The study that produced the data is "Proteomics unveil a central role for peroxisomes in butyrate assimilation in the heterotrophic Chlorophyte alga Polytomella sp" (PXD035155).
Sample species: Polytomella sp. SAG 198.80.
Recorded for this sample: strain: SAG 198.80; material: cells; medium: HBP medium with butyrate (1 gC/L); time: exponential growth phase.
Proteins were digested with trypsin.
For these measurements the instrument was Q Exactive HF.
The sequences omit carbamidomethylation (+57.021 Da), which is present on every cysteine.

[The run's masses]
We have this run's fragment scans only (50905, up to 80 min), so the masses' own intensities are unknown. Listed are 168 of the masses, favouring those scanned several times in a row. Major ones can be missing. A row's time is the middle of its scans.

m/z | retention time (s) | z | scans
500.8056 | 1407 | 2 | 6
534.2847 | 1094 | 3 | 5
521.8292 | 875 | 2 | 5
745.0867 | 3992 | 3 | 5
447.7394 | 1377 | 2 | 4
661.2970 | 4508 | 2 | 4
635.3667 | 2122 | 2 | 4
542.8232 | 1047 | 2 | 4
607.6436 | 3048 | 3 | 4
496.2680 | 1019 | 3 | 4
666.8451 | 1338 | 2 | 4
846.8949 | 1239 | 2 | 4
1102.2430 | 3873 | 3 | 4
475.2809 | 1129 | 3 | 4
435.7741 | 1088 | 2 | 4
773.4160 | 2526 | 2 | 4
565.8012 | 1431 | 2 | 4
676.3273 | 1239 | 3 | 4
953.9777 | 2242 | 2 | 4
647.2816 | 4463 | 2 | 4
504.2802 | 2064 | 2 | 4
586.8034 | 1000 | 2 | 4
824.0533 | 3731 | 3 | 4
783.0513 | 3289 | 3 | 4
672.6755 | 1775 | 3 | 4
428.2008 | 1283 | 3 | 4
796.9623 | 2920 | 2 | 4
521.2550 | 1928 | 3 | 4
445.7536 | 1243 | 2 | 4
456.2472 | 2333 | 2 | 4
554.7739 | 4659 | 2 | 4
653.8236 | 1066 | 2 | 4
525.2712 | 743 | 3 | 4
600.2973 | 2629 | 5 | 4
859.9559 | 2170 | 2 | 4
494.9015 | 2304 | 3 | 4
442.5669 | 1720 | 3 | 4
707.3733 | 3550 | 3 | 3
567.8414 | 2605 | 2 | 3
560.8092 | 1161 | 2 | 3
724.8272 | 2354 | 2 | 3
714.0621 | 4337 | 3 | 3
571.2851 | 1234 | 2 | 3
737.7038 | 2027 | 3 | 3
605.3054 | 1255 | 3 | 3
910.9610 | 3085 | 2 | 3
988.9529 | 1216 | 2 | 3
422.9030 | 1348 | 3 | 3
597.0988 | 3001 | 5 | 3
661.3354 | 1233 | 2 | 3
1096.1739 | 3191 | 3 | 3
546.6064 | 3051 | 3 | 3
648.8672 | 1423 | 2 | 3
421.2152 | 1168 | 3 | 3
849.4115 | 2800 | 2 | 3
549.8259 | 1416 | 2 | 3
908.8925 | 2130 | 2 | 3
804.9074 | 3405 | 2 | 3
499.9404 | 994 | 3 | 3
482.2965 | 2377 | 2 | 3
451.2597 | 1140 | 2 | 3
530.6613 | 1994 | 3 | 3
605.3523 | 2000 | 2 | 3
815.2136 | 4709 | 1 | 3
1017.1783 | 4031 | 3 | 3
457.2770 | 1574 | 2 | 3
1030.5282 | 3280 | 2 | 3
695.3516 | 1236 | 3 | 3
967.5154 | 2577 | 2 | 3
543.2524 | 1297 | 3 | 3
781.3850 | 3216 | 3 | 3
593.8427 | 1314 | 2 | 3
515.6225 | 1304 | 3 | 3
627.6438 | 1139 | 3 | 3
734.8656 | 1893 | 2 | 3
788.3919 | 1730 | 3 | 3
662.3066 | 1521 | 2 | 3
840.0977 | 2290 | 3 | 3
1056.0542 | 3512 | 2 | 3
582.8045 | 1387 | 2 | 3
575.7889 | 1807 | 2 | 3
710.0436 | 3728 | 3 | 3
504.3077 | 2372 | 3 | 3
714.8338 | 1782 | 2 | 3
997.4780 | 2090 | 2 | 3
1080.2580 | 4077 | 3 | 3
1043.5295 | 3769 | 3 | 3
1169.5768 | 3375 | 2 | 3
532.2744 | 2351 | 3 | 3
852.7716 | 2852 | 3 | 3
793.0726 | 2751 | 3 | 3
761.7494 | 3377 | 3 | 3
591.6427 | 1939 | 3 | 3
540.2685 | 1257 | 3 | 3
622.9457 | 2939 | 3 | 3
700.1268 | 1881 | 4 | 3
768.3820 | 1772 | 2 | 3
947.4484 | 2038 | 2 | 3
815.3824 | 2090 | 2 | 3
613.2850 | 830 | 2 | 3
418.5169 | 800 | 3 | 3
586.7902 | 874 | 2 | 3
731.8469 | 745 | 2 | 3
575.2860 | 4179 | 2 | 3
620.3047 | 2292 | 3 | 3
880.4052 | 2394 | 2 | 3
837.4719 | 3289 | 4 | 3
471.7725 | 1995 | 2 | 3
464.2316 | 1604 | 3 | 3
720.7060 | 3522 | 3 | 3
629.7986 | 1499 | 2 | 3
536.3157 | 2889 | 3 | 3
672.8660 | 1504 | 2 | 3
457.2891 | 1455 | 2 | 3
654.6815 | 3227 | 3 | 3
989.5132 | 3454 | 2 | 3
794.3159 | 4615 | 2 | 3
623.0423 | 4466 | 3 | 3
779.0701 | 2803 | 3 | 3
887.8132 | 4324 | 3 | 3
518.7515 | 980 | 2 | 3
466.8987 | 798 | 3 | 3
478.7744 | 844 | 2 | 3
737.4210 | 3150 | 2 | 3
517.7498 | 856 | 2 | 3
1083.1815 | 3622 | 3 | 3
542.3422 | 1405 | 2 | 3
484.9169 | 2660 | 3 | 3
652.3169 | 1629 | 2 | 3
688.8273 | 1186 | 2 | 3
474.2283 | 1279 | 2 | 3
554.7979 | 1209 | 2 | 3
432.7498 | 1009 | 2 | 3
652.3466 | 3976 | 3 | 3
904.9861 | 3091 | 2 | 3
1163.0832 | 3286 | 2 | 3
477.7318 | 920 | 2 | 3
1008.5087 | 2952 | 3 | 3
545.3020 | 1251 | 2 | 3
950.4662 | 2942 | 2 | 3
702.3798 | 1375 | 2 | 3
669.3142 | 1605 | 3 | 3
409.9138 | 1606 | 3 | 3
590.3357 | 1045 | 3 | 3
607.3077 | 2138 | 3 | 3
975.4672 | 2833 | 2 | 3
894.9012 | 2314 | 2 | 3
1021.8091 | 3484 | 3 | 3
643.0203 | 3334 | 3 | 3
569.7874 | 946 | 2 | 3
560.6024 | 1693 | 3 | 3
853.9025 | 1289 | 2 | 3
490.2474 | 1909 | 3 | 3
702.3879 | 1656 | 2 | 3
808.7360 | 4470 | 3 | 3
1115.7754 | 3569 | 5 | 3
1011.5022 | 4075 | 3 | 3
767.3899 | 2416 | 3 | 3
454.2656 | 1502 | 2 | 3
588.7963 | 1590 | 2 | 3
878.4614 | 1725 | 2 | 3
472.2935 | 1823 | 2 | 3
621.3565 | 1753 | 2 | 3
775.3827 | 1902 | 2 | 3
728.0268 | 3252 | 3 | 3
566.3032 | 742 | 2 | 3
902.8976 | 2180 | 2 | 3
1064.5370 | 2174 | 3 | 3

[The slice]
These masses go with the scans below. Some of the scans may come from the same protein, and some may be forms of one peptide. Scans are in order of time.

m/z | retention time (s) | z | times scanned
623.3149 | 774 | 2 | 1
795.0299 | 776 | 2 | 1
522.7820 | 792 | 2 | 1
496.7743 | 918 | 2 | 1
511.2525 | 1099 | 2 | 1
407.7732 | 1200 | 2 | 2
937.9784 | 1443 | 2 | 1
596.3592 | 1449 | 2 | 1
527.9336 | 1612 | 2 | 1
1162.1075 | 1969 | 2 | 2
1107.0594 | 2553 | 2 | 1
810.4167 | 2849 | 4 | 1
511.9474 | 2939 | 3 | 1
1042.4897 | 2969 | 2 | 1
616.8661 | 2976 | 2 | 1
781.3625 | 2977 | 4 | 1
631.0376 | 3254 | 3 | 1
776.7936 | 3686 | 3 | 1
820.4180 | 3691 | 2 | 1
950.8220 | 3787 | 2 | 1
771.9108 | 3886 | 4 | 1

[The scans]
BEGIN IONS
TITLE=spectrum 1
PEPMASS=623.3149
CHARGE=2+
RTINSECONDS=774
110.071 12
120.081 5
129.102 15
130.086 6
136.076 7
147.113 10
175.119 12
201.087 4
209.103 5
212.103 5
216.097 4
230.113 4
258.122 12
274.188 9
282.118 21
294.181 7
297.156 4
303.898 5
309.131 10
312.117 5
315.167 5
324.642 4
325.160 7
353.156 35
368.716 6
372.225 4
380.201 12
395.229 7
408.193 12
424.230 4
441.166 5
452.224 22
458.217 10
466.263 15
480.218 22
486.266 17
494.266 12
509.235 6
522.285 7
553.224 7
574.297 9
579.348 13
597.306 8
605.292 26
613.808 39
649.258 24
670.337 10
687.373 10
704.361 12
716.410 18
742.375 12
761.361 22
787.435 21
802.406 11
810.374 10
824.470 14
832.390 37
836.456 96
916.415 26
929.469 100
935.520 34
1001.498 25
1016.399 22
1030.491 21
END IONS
Best hit: QEAEAHLATFK at M+1
Conf.: 95%
Peak labels: imm. H at 110.071; imm. F at 120.081; y1-H2O at 129.102; y1-NH3 at 130.086; y1 at 147.113; a2 at 230.113; y2 at 294.181; b3-NH3 at 312.117; b6-H2O^2+ at 324.642; y3 at 395.229; b4-NH3 at 441.166; y4 at 466.263; y9^2+ at 494.266; y5 at 579.348; p-H2O^2+ at 613.808; b6-NH3 at 649.258; y6 at 716.410; b7-H2O at 761.361; b8-H2O at 832.390

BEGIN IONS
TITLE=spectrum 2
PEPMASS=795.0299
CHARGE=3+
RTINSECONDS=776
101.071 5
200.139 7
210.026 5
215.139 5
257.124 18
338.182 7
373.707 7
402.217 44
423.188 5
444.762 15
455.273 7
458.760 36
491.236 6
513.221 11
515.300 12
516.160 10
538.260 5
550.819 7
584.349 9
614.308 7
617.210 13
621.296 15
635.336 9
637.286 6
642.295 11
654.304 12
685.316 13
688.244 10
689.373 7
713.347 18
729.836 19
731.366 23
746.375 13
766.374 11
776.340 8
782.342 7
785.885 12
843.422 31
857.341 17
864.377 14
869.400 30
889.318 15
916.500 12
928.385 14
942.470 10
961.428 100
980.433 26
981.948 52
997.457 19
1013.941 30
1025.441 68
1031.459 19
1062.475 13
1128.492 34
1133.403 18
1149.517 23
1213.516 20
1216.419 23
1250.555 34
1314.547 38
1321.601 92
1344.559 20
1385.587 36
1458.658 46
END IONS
Best hit: AGQVGYVNAHATSTPAGDM[Oxidation]AEYR at M+1
Conf.: 90%
Peak labels: a2 at 101.071; b3 at 257.124; y2 at 338.182; y9^2+ at 513.221; y4 at 538.260; y5-CH4SO at 621.296; y7 at 857.341; y8-CH4SO at 864.377; y8 at 928.385; y19-CH4SO^2+ at 981.948; y19^2+ at 1013.941; y9 at 1025.441; y11-CH4SO at 1149.517; y11 at 1213.516; y12-CH4SO at 1250.555; y12 at 1314.547; y13-CH4SO at 1321.601; y13 at 1385.587; y14-CH4SO at 1458.658

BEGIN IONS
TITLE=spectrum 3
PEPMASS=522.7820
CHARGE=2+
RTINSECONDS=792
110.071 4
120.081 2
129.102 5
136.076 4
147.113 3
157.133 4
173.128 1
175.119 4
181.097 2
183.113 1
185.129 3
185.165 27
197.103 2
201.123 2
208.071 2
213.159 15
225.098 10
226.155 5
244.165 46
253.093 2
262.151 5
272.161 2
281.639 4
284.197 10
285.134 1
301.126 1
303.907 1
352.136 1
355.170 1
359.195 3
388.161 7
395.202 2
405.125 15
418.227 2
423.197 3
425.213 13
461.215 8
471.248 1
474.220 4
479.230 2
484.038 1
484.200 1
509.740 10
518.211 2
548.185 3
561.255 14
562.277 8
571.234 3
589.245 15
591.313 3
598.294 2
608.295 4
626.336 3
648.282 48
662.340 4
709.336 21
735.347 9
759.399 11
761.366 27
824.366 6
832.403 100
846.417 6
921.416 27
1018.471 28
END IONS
Best hit: VIAISSDDPK
Conf.: 99%
Peak labels: y1-H2O at 129.102; y1 at 147.113; internal-IA-CO at 157.133; internal-IS-CO at 173.128; internal-IS-H2O at 183.113; internal-IA at 185.129; a2 at 185.165; internal-IS at 201.123; b2 at 213.159; y2-H2O at 226.155; y2 at 244.165; internal-AIS at 272.161; b3 at 284.197; y3 at 359.195; internal-SSDD at 405.125; y4 at 474.220; y5 at 561.255; y6 at 648.282; y7 at 761.366; y8 at 832.403

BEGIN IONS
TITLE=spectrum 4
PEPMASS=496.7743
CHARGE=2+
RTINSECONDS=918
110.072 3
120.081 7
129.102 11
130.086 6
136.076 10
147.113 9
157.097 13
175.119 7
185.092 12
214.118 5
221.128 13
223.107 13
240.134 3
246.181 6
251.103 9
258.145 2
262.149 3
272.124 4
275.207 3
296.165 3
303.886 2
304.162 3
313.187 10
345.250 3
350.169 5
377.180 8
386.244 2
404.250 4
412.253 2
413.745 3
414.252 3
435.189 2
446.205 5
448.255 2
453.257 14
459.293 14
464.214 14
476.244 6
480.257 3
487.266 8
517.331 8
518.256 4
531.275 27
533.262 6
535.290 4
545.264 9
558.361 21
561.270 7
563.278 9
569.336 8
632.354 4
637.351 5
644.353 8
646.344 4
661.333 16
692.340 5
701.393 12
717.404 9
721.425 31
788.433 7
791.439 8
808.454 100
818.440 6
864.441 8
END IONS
Best hit: SPSYVNVVK
Conf.: 99%
Peak labels: y1-H2O at 129.102; y1-NH3 at 130.086; imm. Y at 136.076; y1 at 147.113; a2 at 157.097; b2 at 185.092; internal-VN at 214.118; internal-SY-CO at 223.107; y2 at 246.181; internal-SY at 251.103; b3 at 272.124; internal-VNV at 313.187; y3 at 345.250; internal-SYV at 350.169; internal-YVN at 377.180; internal-VNVV at 412.253; b4 at 435.189; y8^2+ at 453.257; y4 at 459.293; internal-SYVN at 464.214; y5 at 558.361; internal-PSYVN at 561.270; y6 at 721.425; y7 at 808.454

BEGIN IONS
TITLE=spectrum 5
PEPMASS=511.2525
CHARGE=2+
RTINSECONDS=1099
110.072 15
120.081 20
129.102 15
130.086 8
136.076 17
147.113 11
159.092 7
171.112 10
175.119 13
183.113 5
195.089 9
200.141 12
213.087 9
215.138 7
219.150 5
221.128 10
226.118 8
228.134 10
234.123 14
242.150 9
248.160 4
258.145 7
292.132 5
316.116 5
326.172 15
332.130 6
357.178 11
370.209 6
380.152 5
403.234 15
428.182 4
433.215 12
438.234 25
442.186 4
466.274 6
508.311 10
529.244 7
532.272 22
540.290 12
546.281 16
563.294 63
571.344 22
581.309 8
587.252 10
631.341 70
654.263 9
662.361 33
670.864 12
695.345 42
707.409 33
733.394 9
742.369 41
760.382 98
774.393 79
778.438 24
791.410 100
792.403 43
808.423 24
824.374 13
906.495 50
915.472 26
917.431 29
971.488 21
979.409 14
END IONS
Best hit: NFEVEVER
Conf.: 99%
Peak labels: imm. F at 120.081; y1 at 175.119; a2 at 234.123; y3 at 403.234; y4 at 532.272; y5 at 631.341; y6-H2O at 742.369; y6 at 760.382
Another precursor seems to contribute: LGAAGLVYQK/2 at m/z 510.30, with y1 at 147.113; b2 at 171.112; b3 at 242.150; b5 at 370.209; y3 at 438.234; y6 at 707.409

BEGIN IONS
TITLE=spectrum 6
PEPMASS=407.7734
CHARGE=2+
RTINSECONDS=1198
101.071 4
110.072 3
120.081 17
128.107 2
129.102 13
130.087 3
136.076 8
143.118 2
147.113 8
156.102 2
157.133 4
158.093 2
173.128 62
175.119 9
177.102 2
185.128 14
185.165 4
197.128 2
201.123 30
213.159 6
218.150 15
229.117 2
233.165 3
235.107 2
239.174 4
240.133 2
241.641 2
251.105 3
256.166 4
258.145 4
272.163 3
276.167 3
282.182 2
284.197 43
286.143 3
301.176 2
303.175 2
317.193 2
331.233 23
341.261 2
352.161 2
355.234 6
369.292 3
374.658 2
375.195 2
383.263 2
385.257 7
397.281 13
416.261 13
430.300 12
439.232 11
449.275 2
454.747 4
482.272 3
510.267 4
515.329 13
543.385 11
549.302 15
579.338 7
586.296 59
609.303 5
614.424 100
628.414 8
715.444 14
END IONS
Best hit: TVALVIAK
Conf.: 99%
Peak labels: y1-H2O at 129.102; y1-NH3 at 130.087; y1 at 147.113; internal-AL-CO at 157.133; a2 at 173.128; internal-AL at 185.128; internal-LV-CO at 185.165; b2 at 201.123; internal-LV at 213.159; y2 at 218.150; b3 at 272.163; internal-VAL at 284.197; y3 at 331.233; internal-VALV at 383.263; internal-ALVI at 397.281; y4 at 430.300; y5 at 543.385; y6 at 614.424

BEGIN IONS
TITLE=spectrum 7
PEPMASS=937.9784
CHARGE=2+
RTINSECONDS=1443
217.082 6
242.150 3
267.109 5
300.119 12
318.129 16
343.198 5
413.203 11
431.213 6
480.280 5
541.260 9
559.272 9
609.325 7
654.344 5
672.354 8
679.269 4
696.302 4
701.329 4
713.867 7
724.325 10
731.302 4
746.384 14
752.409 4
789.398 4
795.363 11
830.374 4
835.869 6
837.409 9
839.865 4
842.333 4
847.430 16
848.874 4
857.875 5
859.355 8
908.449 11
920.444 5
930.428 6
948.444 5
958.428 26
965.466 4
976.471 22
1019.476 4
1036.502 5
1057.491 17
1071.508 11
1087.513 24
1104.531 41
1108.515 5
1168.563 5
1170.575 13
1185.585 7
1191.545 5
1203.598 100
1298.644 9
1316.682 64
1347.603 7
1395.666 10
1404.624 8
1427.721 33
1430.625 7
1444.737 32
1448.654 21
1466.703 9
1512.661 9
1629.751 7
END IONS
Best hit: SETLQIVQETHEAYVK
Conf.: 99%
Peak labels: b2 at 217.082; internal-LQ at 242.150; internal-HE at 267.109; b3-H2O at 300.119; b3 at 318.129; internal-TLQ at 343.198; b4-H2O at 413.203; b4 at 431.213; y4 at 480.280; b5-H2O at 541.260; b5 at 559.272; y5 at 609.325; b6-H2O at 654.344; b6 at 672.354; y12-H2O^2+ at 713.867; y6 at 746.384; y7 at 847.430; y8 at 976.471; y9-NH3 at 1087.513; y9 at 1104.531; y10-H2O at 1185.585; y10 at 1203.598; y11 at 1316.682; b12 at 1395.666; y12-NH3 at 1427.721; y12 at 1444.737; b13 at 1466.703

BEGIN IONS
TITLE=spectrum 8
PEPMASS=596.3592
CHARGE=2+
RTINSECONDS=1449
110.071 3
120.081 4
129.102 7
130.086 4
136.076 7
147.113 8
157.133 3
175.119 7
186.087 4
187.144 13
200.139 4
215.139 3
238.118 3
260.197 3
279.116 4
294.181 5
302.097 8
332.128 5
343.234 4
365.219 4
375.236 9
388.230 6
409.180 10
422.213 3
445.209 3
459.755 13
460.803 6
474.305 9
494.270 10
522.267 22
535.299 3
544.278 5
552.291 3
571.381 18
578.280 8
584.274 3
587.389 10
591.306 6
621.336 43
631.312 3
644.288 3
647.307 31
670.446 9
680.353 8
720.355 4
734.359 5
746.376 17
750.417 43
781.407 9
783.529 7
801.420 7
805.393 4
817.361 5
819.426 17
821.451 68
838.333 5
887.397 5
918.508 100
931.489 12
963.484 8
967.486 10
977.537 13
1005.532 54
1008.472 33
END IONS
Best hit: AAEHLVPTLLK
Conf.: 99%
Peak labels: imm. H at 110.071; y1-H2O at 129.102; y1-NH3 at 130.086; y1 at 147.113; y2 at 260.197; b4 at 409.180; y8^2+ at 460.803; a5 at 494.270; b5 at 522.267; y5 at 571.381; b6 at 621.336; y6 at 670.446; y7 at 783.529; b8-H2O at 801.420; b8 at 819.426

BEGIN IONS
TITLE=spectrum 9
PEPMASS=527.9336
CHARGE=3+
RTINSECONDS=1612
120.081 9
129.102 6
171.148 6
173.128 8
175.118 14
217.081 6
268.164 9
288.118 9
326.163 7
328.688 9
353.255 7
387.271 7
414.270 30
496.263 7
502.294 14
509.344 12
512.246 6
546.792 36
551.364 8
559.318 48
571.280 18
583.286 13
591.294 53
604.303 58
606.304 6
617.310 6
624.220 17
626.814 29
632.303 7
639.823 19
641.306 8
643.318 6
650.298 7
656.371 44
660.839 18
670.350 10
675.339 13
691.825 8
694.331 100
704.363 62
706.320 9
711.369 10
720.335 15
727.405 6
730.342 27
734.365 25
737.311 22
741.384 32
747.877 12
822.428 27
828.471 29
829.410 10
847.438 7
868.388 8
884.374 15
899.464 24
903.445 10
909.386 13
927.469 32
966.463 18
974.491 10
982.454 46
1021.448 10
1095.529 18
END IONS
Best hit: VVTDALCKPFSMGR at M+1
Conf.: 90%
Peak labels: imm. F at 120.081; a2 at 171.148; y1 at 175.118; internal-TDA at 288.118; y11-H2O^2+ at 632.303; y11^2+ at 641.306; b12^2+ at 675.339; y12^2+ at 691.825; y6 at 694.331; y7 at 822.428; y8 at 982.454; y9 at 1095.529

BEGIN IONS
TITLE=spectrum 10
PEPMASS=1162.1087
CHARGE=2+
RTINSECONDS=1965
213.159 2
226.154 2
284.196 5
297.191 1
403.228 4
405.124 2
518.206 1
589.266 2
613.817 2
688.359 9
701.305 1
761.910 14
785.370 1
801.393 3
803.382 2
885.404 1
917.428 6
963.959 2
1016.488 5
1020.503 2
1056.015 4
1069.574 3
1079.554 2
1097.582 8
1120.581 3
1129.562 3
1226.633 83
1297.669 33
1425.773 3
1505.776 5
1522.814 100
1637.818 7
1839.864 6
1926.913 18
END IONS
Relative to scan 3, this peptide measures about 1278.65 Da heavier. Shared peaks include scan 3's b2 and b3. Shifted by that mass: that scan's y1 to 1425.773 (y13 here), y2 to 1522.814 (y14 here), y3 to 1637.818 (y15 here), y6 to 1926.913 (y18 here).
Best hit: VIAISSDDPKAPLVNDVADVER
Conf.: 99%
Peak labels: b2 at 213.159; internal-PK at 226.154; b3 at 284.196; internal-PKA at 297.191; y3 at 403.228; internal-SSDD at 405.124; y11^2+ at 613.817; y6 at 688.359; y14^2+ at 761.910; y7-H2O at 785.370; b8 at 801.393; y7 at 803.382; y8 at 917.428; y18^2+ at 963.959; y9 at 1016.488; y19^2+ at 1020.503; y20^2+ at 1056.015; b11-H2O at 1079.554; b11 at 1097.582; y10 at 1129.562; y11 at 1226.633; y12 at 1297.669; y13 at 1425.773; y14-NH3 at 1505.776; y14 at 1522.814; y15 at 1637.818; y18 at 1926.913

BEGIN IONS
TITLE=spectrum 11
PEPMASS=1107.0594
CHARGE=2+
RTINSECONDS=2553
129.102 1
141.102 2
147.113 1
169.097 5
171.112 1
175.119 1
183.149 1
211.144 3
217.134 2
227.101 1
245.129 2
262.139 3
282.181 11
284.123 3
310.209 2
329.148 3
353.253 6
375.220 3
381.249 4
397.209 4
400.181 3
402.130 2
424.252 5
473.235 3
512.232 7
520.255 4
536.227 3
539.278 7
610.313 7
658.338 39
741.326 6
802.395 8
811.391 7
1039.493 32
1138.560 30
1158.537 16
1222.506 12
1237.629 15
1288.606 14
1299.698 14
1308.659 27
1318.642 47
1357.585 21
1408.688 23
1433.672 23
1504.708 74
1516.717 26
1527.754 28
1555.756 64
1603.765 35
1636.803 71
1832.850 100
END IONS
Best hit: APLVNDVADVEREFPGELDK
Conf.: 99%
Peak labels: y1-H2O at 129.102; a2 at 141.102; y1 at 147.113; b2 at 169.097; internal-VA at 171.112; internal-PL-CO at 183.149; internal-PL at 211.144; y2 at 262.139; b3 at 282.181; internal-PGE at 284.123; internal-PLV at 310.209; a4 at 353.253; y3 at 375.220; b4 at 381.249; internal-NDVA at 400.181; internal-PLVN at 424.252; internal-PGELD at 512.232; internal-PLVND at 539.278; b6 at 610.313; y6 at 658.338; y14^2+ at 802.395; y11 at 1318.642; b13 at 1408.688; y12 at 1433.672; y13 at 1504.708; b14 at 1555.756; y14 at 1603.765; y16 at 1832.850

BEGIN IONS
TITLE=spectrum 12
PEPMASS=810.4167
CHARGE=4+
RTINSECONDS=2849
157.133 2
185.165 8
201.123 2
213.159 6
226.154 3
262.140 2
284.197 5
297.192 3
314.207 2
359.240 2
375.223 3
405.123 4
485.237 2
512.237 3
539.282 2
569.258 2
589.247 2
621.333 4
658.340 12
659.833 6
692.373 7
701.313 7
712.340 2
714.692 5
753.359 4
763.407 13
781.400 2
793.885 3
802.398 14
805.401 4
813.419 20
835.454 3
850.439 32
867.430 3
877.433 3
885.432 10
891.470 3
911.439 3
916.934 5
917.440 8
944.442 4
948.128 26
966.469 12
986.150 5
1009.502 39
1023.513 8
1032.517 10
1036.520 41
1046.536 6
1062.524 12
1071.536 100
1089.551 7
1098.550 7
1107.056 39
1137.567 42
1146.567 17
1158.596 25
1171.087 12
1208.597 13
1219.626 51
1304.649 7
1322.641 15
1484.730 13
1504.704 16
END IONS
Compared with scan 10, this peptide measures about 915.43 Da heavier. Recurring here: scan 10's b2 and b3. Shifted by that mass, divided by the ion's charge: scan 10's y11^2+ to 1071.536 (y19^2+ here), y14^2+ to 1219.626 (y22^2+ here).
Best hit: VIAISSDDPKAPLVNDVADVEREFPGELDK
Conf.: 99%
Peak labels: a2 at 185.165; internal-IS at 201.123; b2 at 213.159; internal-PK at 226.154; y2 at 262.140; b3 at 284.197; internal-PKA at 297.192; y3 at 375.223; internal-SSDD at 405.123; internal-PGELD at 512.237; internal-PLVND at 539.282; y6 at 658.340; y11^2+ at 659.833; y19^3+ at 714.692; y14-NH3^2+ at 793.885; y14^2+ at 802.398; y7 at 805.401; y22^3+ at 813.419; y16^2+ at 916.934; y16^2+ M+1 at 917.440; y26^3+ at 948.128; y17^2+ at 966.469; y28^3+ at 1009.502; y19-H2O^2+ at 1062.524; y19^2+ at 1071.536; y20-NH3^2+ at 1098.550; y20^2+ at 1107.056; y22^2+ at 1219.626
Another precursor seems to contribute: GLENATWSAAFDAIR/2 at m/z 811.40, with y3 at 359.240; b5 at 485.237; y5 at 621.333; y6 at 692.373; y7 at 763.407; y8 at 850.439; y9 at 1036.520; y10 at 1137.567; y11 at 1208.597; y12 at 1322.641

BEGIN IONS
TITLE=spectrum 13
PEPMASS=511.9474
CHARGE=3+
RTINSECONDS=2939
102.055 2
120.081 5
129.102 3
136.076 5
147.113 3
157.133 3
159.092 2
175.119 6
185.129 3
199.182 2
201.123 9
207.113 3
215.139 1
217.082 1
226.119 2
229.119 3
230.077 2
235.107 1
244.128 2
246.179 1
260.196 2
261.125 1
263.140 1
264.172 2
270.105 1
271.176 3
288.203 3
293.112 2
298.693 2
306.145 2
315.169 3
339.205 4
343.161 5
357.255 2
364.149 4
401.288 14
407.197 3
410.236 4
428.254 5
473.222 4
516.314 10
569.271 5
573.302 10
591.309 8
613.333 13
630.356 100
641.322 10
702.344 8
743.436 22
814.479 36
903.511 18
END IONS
Best hit: LATAAYEAINDLIR
Conf.: 99%
Peak labels: imm. E at 102.055; imm. Y at 136.076; a2 at 157.133; y1 at 175.119; b2 at 185.129; internal-DL-CO at 201.123; internal-AY-CO at 207.113; internal-ATA-H2O at 226.119; internal-DL at 229.119; internal-ND at 230.077; internal-AY at 235.107; internal-ATA at 244.128; y2-NH3 at 271.176; y2 at 288.203; internal-YE at 293.112; internal-AAY at 306.145; internal-ATAA at 315.169; b4-H2O at 339.205; internal-IND at 343.161; internal-AYE at 364.149; y3 at 401.288; b5-H2O at 410.236; b5 at 428.254; y4 at 516.314; b6-H2O at 573.302; b6 at 591.309; y5-NH3 at 613.333; y5 at 630.356; b7-H2O at 702.344; y6 at 743.436; y7 at 814.479

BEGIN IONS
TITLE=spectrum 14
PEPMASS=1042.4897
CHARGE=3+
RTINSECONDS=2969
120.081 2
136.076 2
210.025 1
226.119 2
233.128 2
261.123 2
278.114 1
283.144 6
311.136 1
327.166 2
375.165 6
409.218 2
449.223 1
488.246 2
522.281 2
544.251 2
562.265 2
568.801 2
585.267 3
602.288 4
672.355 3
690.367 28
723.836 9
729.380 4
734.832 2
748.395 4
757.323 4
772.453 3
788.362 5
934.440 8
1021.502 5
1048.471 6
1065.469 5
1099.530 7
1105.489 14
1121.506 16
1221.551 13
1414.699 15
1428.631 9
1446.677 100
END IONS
Best hit: FYPYNINWNYGMLPQTWEDPAHTHK at M+3
Conf.: 80%
Peak labels: imm. F at 120.081; imm. Y at 136.076; internal-PQ at 226.119; internal-YP-CO at 233.128; internal-YP at 261.123; internal-YN at 278.114; a2 at 283.144; b2 at 311.136; internal-PQT at 327.166; internal-PYN at 375.165; internal-PYNI at 488.246; y4 at 522.281; y10-H2O^2+ at 602.288; y6-H2O at 672.355; y6 at 690.367; y12^2+ at 723.836; y7-NH3 at 788.362; y8 at 934.440; y10 at 1221.551; y12 at 1446.677

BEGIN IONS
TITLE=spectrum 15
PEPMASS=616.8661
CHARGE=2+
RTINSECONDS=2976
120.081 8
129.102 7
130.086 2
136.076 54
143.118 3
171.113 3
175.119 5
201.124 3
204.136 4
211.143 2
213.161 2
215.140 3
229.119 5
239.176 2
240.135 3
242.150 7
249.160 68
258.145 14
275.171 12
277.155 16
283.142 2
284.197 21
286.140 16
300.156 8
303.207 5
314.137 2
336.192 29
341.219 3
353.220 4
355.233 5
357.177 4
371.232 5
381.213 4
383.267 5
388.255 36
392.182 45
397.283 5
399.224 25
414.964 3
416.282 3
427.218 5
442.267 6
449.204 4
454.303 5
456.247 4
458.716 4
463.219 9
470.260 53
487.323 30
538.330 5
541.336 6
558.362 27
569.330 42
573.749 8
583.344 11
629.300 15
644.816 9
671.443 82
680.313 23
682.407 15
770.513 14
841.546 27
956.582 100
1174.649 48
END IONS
Best hit: YLDAVLAVLQK
Conf.: 99%
Peak labels: y1-H2O at 129.102; y1-NH3 at 130.086; imm. Y at 136.076; internal-AV-CO at 143.118; internal-AV at 171.113; internal-LD-CO at 201.124; internal-VL at 213.161; internal-LD at 229.119; internal-LQ at 242.150; a2 at 249.160; y2-NH3 at 258.145; y2 at 275.171; b2 at 277.155; internal-AVL at 284.197; internal-DAV at 286.140; internal-LDA at 300.156; internal-VLQ at 341.219; internal-AVLA at 355.233; y3-NH3 at 371.232; internal-VLAV at 383.267; y3 at 388.255; b3 at 392.182; internal-LAVL at 397.283; internal-LDAV at 399.224; b4 at 463.219; y4 at 487.323; y5-NH3 at 541.336; y5 at 558.362; y6 at 671.443; y7 at 770.513; y8 at 841.546; y9 at 956.582

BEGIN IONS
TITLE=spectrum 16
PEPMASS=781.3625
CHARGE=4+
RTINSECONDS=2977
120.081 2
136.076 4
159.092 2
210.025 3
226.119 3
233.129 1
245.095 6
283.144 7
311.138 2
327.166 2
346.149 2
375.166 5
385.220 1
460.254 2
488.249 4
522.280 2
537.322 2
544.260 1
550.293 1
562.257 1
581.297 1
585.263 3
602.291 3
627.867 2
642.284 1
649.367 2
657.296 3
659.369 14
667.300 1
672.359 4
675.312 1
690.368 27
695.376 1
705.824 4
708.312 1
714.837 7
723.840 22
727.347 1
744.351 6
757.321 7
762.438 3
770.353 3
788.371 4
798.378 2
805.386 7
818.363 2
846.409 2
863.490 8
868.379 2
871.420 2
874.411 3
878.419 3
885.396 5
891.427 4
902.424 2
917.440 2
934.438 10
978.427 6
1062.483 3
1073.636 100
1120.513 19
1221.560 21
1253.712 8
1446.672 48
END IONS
Best hit: FYPYNINWNYGMLPQTWEDPAHTHK
Conf.: 99%
Peak labels: imm. F at 120.081; imm. Y at 136.076; imm. W at 159.092; internal-PQ at 226.119; a2 at 283.144; b2 at 311.138; internal-PQT at 327.166; internal-PYN at 375.166; y3 at 385.220; internal-PYNI at 488.249; y4 at 522.280; internal-PAHTH at 544.260; internal-PYNIN at 602.291; internal-PQTWE at 642.284; y6-H2O at 672.359; y11^2+ at 675.312; y6 at 690.368; y12-H2O^2+ at 714.837; y12^2+ at 723.840; y7-NH3 at 788.371; b6 at 798.378; y7 at 805.386; y15^2+ at 874.411; y8 at 934.438; y9 at 1120.513; y10 at 1221.560; y12 at 1446.672

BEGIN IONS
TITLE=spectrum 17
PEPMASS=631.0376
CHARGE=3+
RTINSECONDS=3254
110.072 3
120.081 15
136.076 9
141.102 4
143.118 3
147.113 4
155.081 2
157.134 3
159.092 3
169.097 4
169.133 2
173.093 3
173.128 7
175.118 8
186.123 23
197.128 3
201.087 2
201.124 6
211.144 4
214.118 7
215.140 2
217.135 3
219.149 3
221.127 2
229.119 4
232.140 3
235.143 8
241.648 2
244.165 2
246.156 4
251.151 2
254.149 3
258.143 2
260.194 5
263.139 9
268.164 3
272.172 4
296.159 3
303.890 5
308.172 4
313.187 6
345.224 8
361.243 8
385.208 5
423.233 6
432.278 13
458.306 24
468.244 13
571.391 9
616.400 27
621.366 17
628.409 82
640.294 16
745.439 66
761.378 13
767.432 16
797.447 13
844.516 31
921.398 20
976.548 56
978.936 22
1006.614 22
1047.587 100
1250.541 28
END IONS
Best hit: SLIGHLLGGAGAVEAIATIK
Conf.: 99%
Peak labels: imm. H at 110.072; y1 at 147.113; a2 at 173.128; internal-EA at 201.087; b2 at 201.124; internal-VE at 229.119; y2 at 260.194; y3 at 361.243; internal-EAIA at 385.208; y4 at 432.278; y6 at 616.400; b6 at 621.366; y7 at 745.439; y8 at 844.516; b11 at 976.548; b12 at 1047.587

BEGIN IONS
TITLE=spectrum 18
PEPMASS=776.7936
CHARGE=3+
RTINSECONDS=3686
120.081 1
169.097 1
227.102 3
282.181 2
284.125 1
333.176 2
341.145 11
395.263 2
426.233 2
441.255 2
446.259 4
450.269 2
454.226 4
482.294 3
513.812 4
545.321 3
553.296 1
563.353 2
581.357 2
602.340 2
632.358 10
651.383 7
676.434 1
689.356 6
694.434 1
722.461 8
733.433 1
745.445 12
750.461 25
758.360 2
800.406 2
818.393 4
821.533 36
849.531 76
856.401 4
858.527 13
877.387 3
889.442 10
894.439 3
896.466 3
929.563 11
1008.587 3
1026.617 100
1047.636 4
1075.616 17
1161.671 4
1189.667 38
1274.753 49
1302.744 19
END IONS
Best hit: GLNRPLVVPENLPALLSVLGEK
Conf.: 99%
Peak labels: internal-PA at 169.097; internal-PE at 227.102; internal-LPA at 282.181; y3 at 333.176; internal-PEN at 341.145; internal-LPAL at 395.263; b4 at 441.255; y4 at 446.259; internal-PENL at 454.226; internal-PALLS at 482.294; y10^2+ at 513.812; y5 at 545.321; y6 at 632.358; a7 at 722.461; b7-NH3 at 733.433; y7 at 745.445; b7 at 750.461; a8 at 821.533; b8 at 849.531; y8 at 858.527; y9 at 929.563; y10 at 1026.617; b10 at 1075.616; a11 at 1161.671; b11 at 1189.667; a12 at 1274.753; b12 at 1302.744

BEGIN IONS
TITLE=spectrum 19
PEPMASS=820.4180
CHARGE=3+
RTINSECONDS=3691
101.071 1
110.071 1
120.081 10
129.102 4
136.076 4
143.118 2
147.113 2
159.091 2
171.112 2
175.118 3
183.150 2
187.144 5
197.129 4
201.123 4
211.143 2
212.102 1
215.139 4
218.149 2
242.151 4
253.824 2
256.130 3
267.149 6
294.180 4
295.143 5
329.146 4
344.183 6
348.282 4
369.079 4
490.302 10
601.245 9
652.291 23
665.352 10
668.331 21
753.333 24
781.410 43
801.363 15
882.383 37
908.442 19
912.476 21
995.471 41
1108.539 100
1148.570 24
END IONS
Best hit: PNTVQQIEAQIQILETGDDFAK at M+1
Conf.: 80%
Next best: PNTVQQIEAQ[Deamidated]IQILETGDDFAK, probability 5%
Peak labels, assuming the first: imm. Q at 101.071; imm. F at 120.081; y1-H2O at 129.102; y1 at 147.113; y2-NH3 at 201.123; b2 at 212.102; y2 at 218.149; b3-H2O at 295.143; internal-EAQ at 329.146; internal-LET at 344.183; y6 at 652.291; b6 at 668.331; y7 at 753.333; b7 at 781.410; y8 at 882.383; y9 at 995.471; y10 at 1108.539

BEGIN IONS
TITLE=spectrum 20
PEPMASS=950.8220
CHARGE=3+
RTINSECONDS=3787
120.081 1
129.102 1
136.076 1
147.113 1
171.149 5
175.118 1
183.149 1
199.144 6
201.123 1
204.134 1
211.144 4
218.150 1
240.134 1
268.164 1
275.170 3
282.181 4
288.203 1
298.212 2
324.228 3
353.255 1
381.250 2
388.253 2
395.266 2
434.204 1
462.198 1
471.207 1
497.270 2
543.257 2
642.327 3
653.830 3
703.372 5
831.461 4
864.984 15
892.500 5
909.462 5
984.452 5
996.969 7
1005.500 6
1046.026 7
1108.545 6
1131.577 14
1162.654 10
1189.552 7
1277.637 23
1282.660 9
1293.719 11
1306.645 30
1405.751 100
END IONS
Best hit: VVVTGM[Oxidation]GVVSSLGHEVNEFYNNLLAGK at M+1
Conf.: 90%
Peak labels: imm. F at 120.081; y1-H2O at 129.102; imm. Y at 136.076; y1 at 147.113; a2 at 171.149; b2 at 199.144; y2 at 204.134; y3 at 275.170; b3 at 298.212; b4-H2O at 381.250; y4 at 388.253; b7-H2O at 642.327; y16^2+ at 909.462; y19^2+ at 1046.026

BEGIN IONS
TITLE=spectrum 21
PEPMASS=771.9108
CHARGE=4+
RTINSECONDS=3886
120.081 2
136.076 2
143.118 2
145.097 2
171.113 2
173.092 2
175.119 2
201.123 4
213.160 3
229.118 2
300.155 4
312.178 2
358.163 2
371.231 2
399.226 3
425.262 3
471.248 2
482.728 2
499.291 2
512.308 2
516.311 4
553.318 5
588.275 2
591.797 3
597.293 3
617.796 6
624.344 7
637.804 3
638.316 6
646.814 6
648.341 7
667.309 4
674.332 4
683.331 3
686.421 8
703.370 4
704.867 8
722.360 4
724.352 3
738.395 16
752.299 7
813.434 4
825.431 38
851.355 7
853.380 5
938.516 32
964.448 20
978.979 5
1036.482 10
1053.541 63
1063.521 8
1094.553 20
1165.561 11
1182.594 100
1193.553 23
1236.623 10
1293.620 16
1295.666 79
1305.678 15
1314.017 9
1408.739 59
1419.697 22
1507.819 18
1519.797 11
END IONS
Best hit: ATGTGILPHCDEIVLVLLEDLSNAQLHR
Conf.: 99%
Peak labels: internal-GI-CO at 143.118; a2 at 145.097; internal-GI at 171.113; b2 at 173.092; y1 at 175.119; internal-LS at 201.123; internal-IV at 213.160; internal-DL at 229.118; y2 at 312.178; internal-DEI at 358.163; y3 at 425.262; internal-LLED at 471.248; y4 at 553.318; y10^2+ at 591.797; y11^2+ at 648.341; b13^2+ at 683.331; y6 at 738.395; internal-PHCDEI at 752.299; y7 at 825.431; y8 at 938.516; y9 at 1053.541; y10-NH3 at 1165.561; y10 at 1182.594; y11 at 1295.666; y12 at 1408.739; y13 at 1507.819

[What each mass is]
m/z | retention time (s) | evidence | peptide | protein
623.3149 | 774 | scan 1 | QEAEAHLATFK at M+1 | Importin N-terminal domain-containing protein (A0A7S0VBW1)
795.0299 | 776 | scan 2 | AGQVGYVNAHATSTPAGDM[Oxidation]AEYR at M+1 | 3-oxoacyl-[acyl-carrier-protein] synthase I, chloroplastic (A0A7S0YIT9)
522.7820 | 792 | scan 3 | VIAISSDDPK | inorganic diphosphatase (A0A7S0YIG5)
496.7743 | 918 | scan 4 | SPSYVNVVK | inorganic diphosphatase (A0A7S0YIG5)
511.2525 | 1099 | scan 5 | NFEVEVER | Importin N-terminal domain-containing protein (A0A7S0VBW1)
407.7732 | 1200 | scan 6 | TVALVIAK | Importin N-terminal domain-containing protein (A0A7S0VBW1)
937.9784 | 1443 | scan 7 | SETLQIVQETHEAYVK | inorganic diphosphatase (A0A7S0YIG5)
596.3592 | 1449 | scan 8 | AAEHLVPTLLK | Importin N-terminal domain-containing protein (A0A7S0VBW1)
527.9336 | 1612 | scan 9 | VVTDALCKPFSMGR at M+1 | Glycerol-3-phosphate acyltransferase, chloroplastic (A0A7S0YPF3)
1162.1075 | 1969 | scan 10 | VIAISSDDPKAPLVNDVADVER | inorganic diphosphatase (A0A7S0YIG5)
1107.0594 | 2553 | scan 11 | APLVNDVADVEREFPGELDK | inorganic diphosphatase (A0A7S0YIG5)
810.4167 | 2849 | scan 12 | VIAISSDDPKAPLVNDVADVEREFPGELDK | inorganic diphosphatase (A0A7S0YIG5)
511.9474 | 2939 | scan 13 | LATAAYEAINDLIR | Importin N-terminal domain-containing protein (A0A7S0VBW1)
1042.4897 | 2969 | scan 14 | FYPYNINWNYGMLPQTWEDPAHTHK at M+3 (uncertain) | inorganic diphosphatase (A0A7S0YIG5), if the peptide is right
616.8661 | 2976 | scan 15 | YLDAVLAVLQK | Importin N-terminal domain-containing protein (A0A7S0VBW1)
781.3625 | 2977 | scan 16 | FYPYNINWNYGMLPQTWEDPAHTHK | inorganic diphosphatase (A0A7S0YIG5)
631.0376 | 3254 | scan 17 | SLIGHLLGGAGAVEAIATIK | 3-oxoacyl-[acyl-carrier-protein] synthase I, chloroplastic (A0A7S0YIT9)
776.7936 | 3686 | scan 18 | GLNRPLVVPENLPALLSVLGEK | Importin N-terminal domain-containing protein (A0A7S0VBW1)
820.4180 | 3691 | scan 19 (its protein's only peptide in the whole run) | PNTVQQIEAQIQILETGDDFAK at M+1 (uncertain) | Uncharacterized protein (A0A7S0VF92) (rests on one peptide)
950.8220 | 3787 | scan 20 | VVVTGM[Oxidation]GVVSSLGHEVNEFYNNLLAGK at M+1 | 3-oxoacyl-[acyl-carrier-protein] synthase I, chloroplastic (A0A7S0YIT9)
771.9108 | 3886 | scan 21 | ATGTGILPHCDEIVLVLLEDLSNAQLHR | Importin N-terminal domain-containing protein (A0A7S0VBW1)

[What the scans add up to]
- Scans 1, 5, 6, 8, 13, 15, 18 and 21: 8 peptides of Importin N-terminal domain-containing protein (PPAR00522_LOCUS17982, A0A7S0VBW1, Polytomella parva). These scans cover residues 27-37, 117-124, 217-224, 317-327, 448-469, 526-539, 685-712 and 736-746 of its 899 residues.
- Scans 2, 17 and 20: 3 peptides of 3-oxoacyl-[acyl-carrier-protein] synthase I, chloroplastic (PPAR00522_LOCUS13650, A0A7S0YIT9, Polytomella parva). These scans cover residues 83-109, 377-399 and 417-436 of its 495 residues.
- Scans 3, 4, 7, 10, 11, 12 and 16: 7 peptides of inorganic diphosphatase (PPAR00522_LOCUS8667, A0A7S0YIG5, Polytomella parva). These scans cover residues 44-52, 122-146, 193-222 and 251-266 of its 281 residues. Scan 14 may belong here too.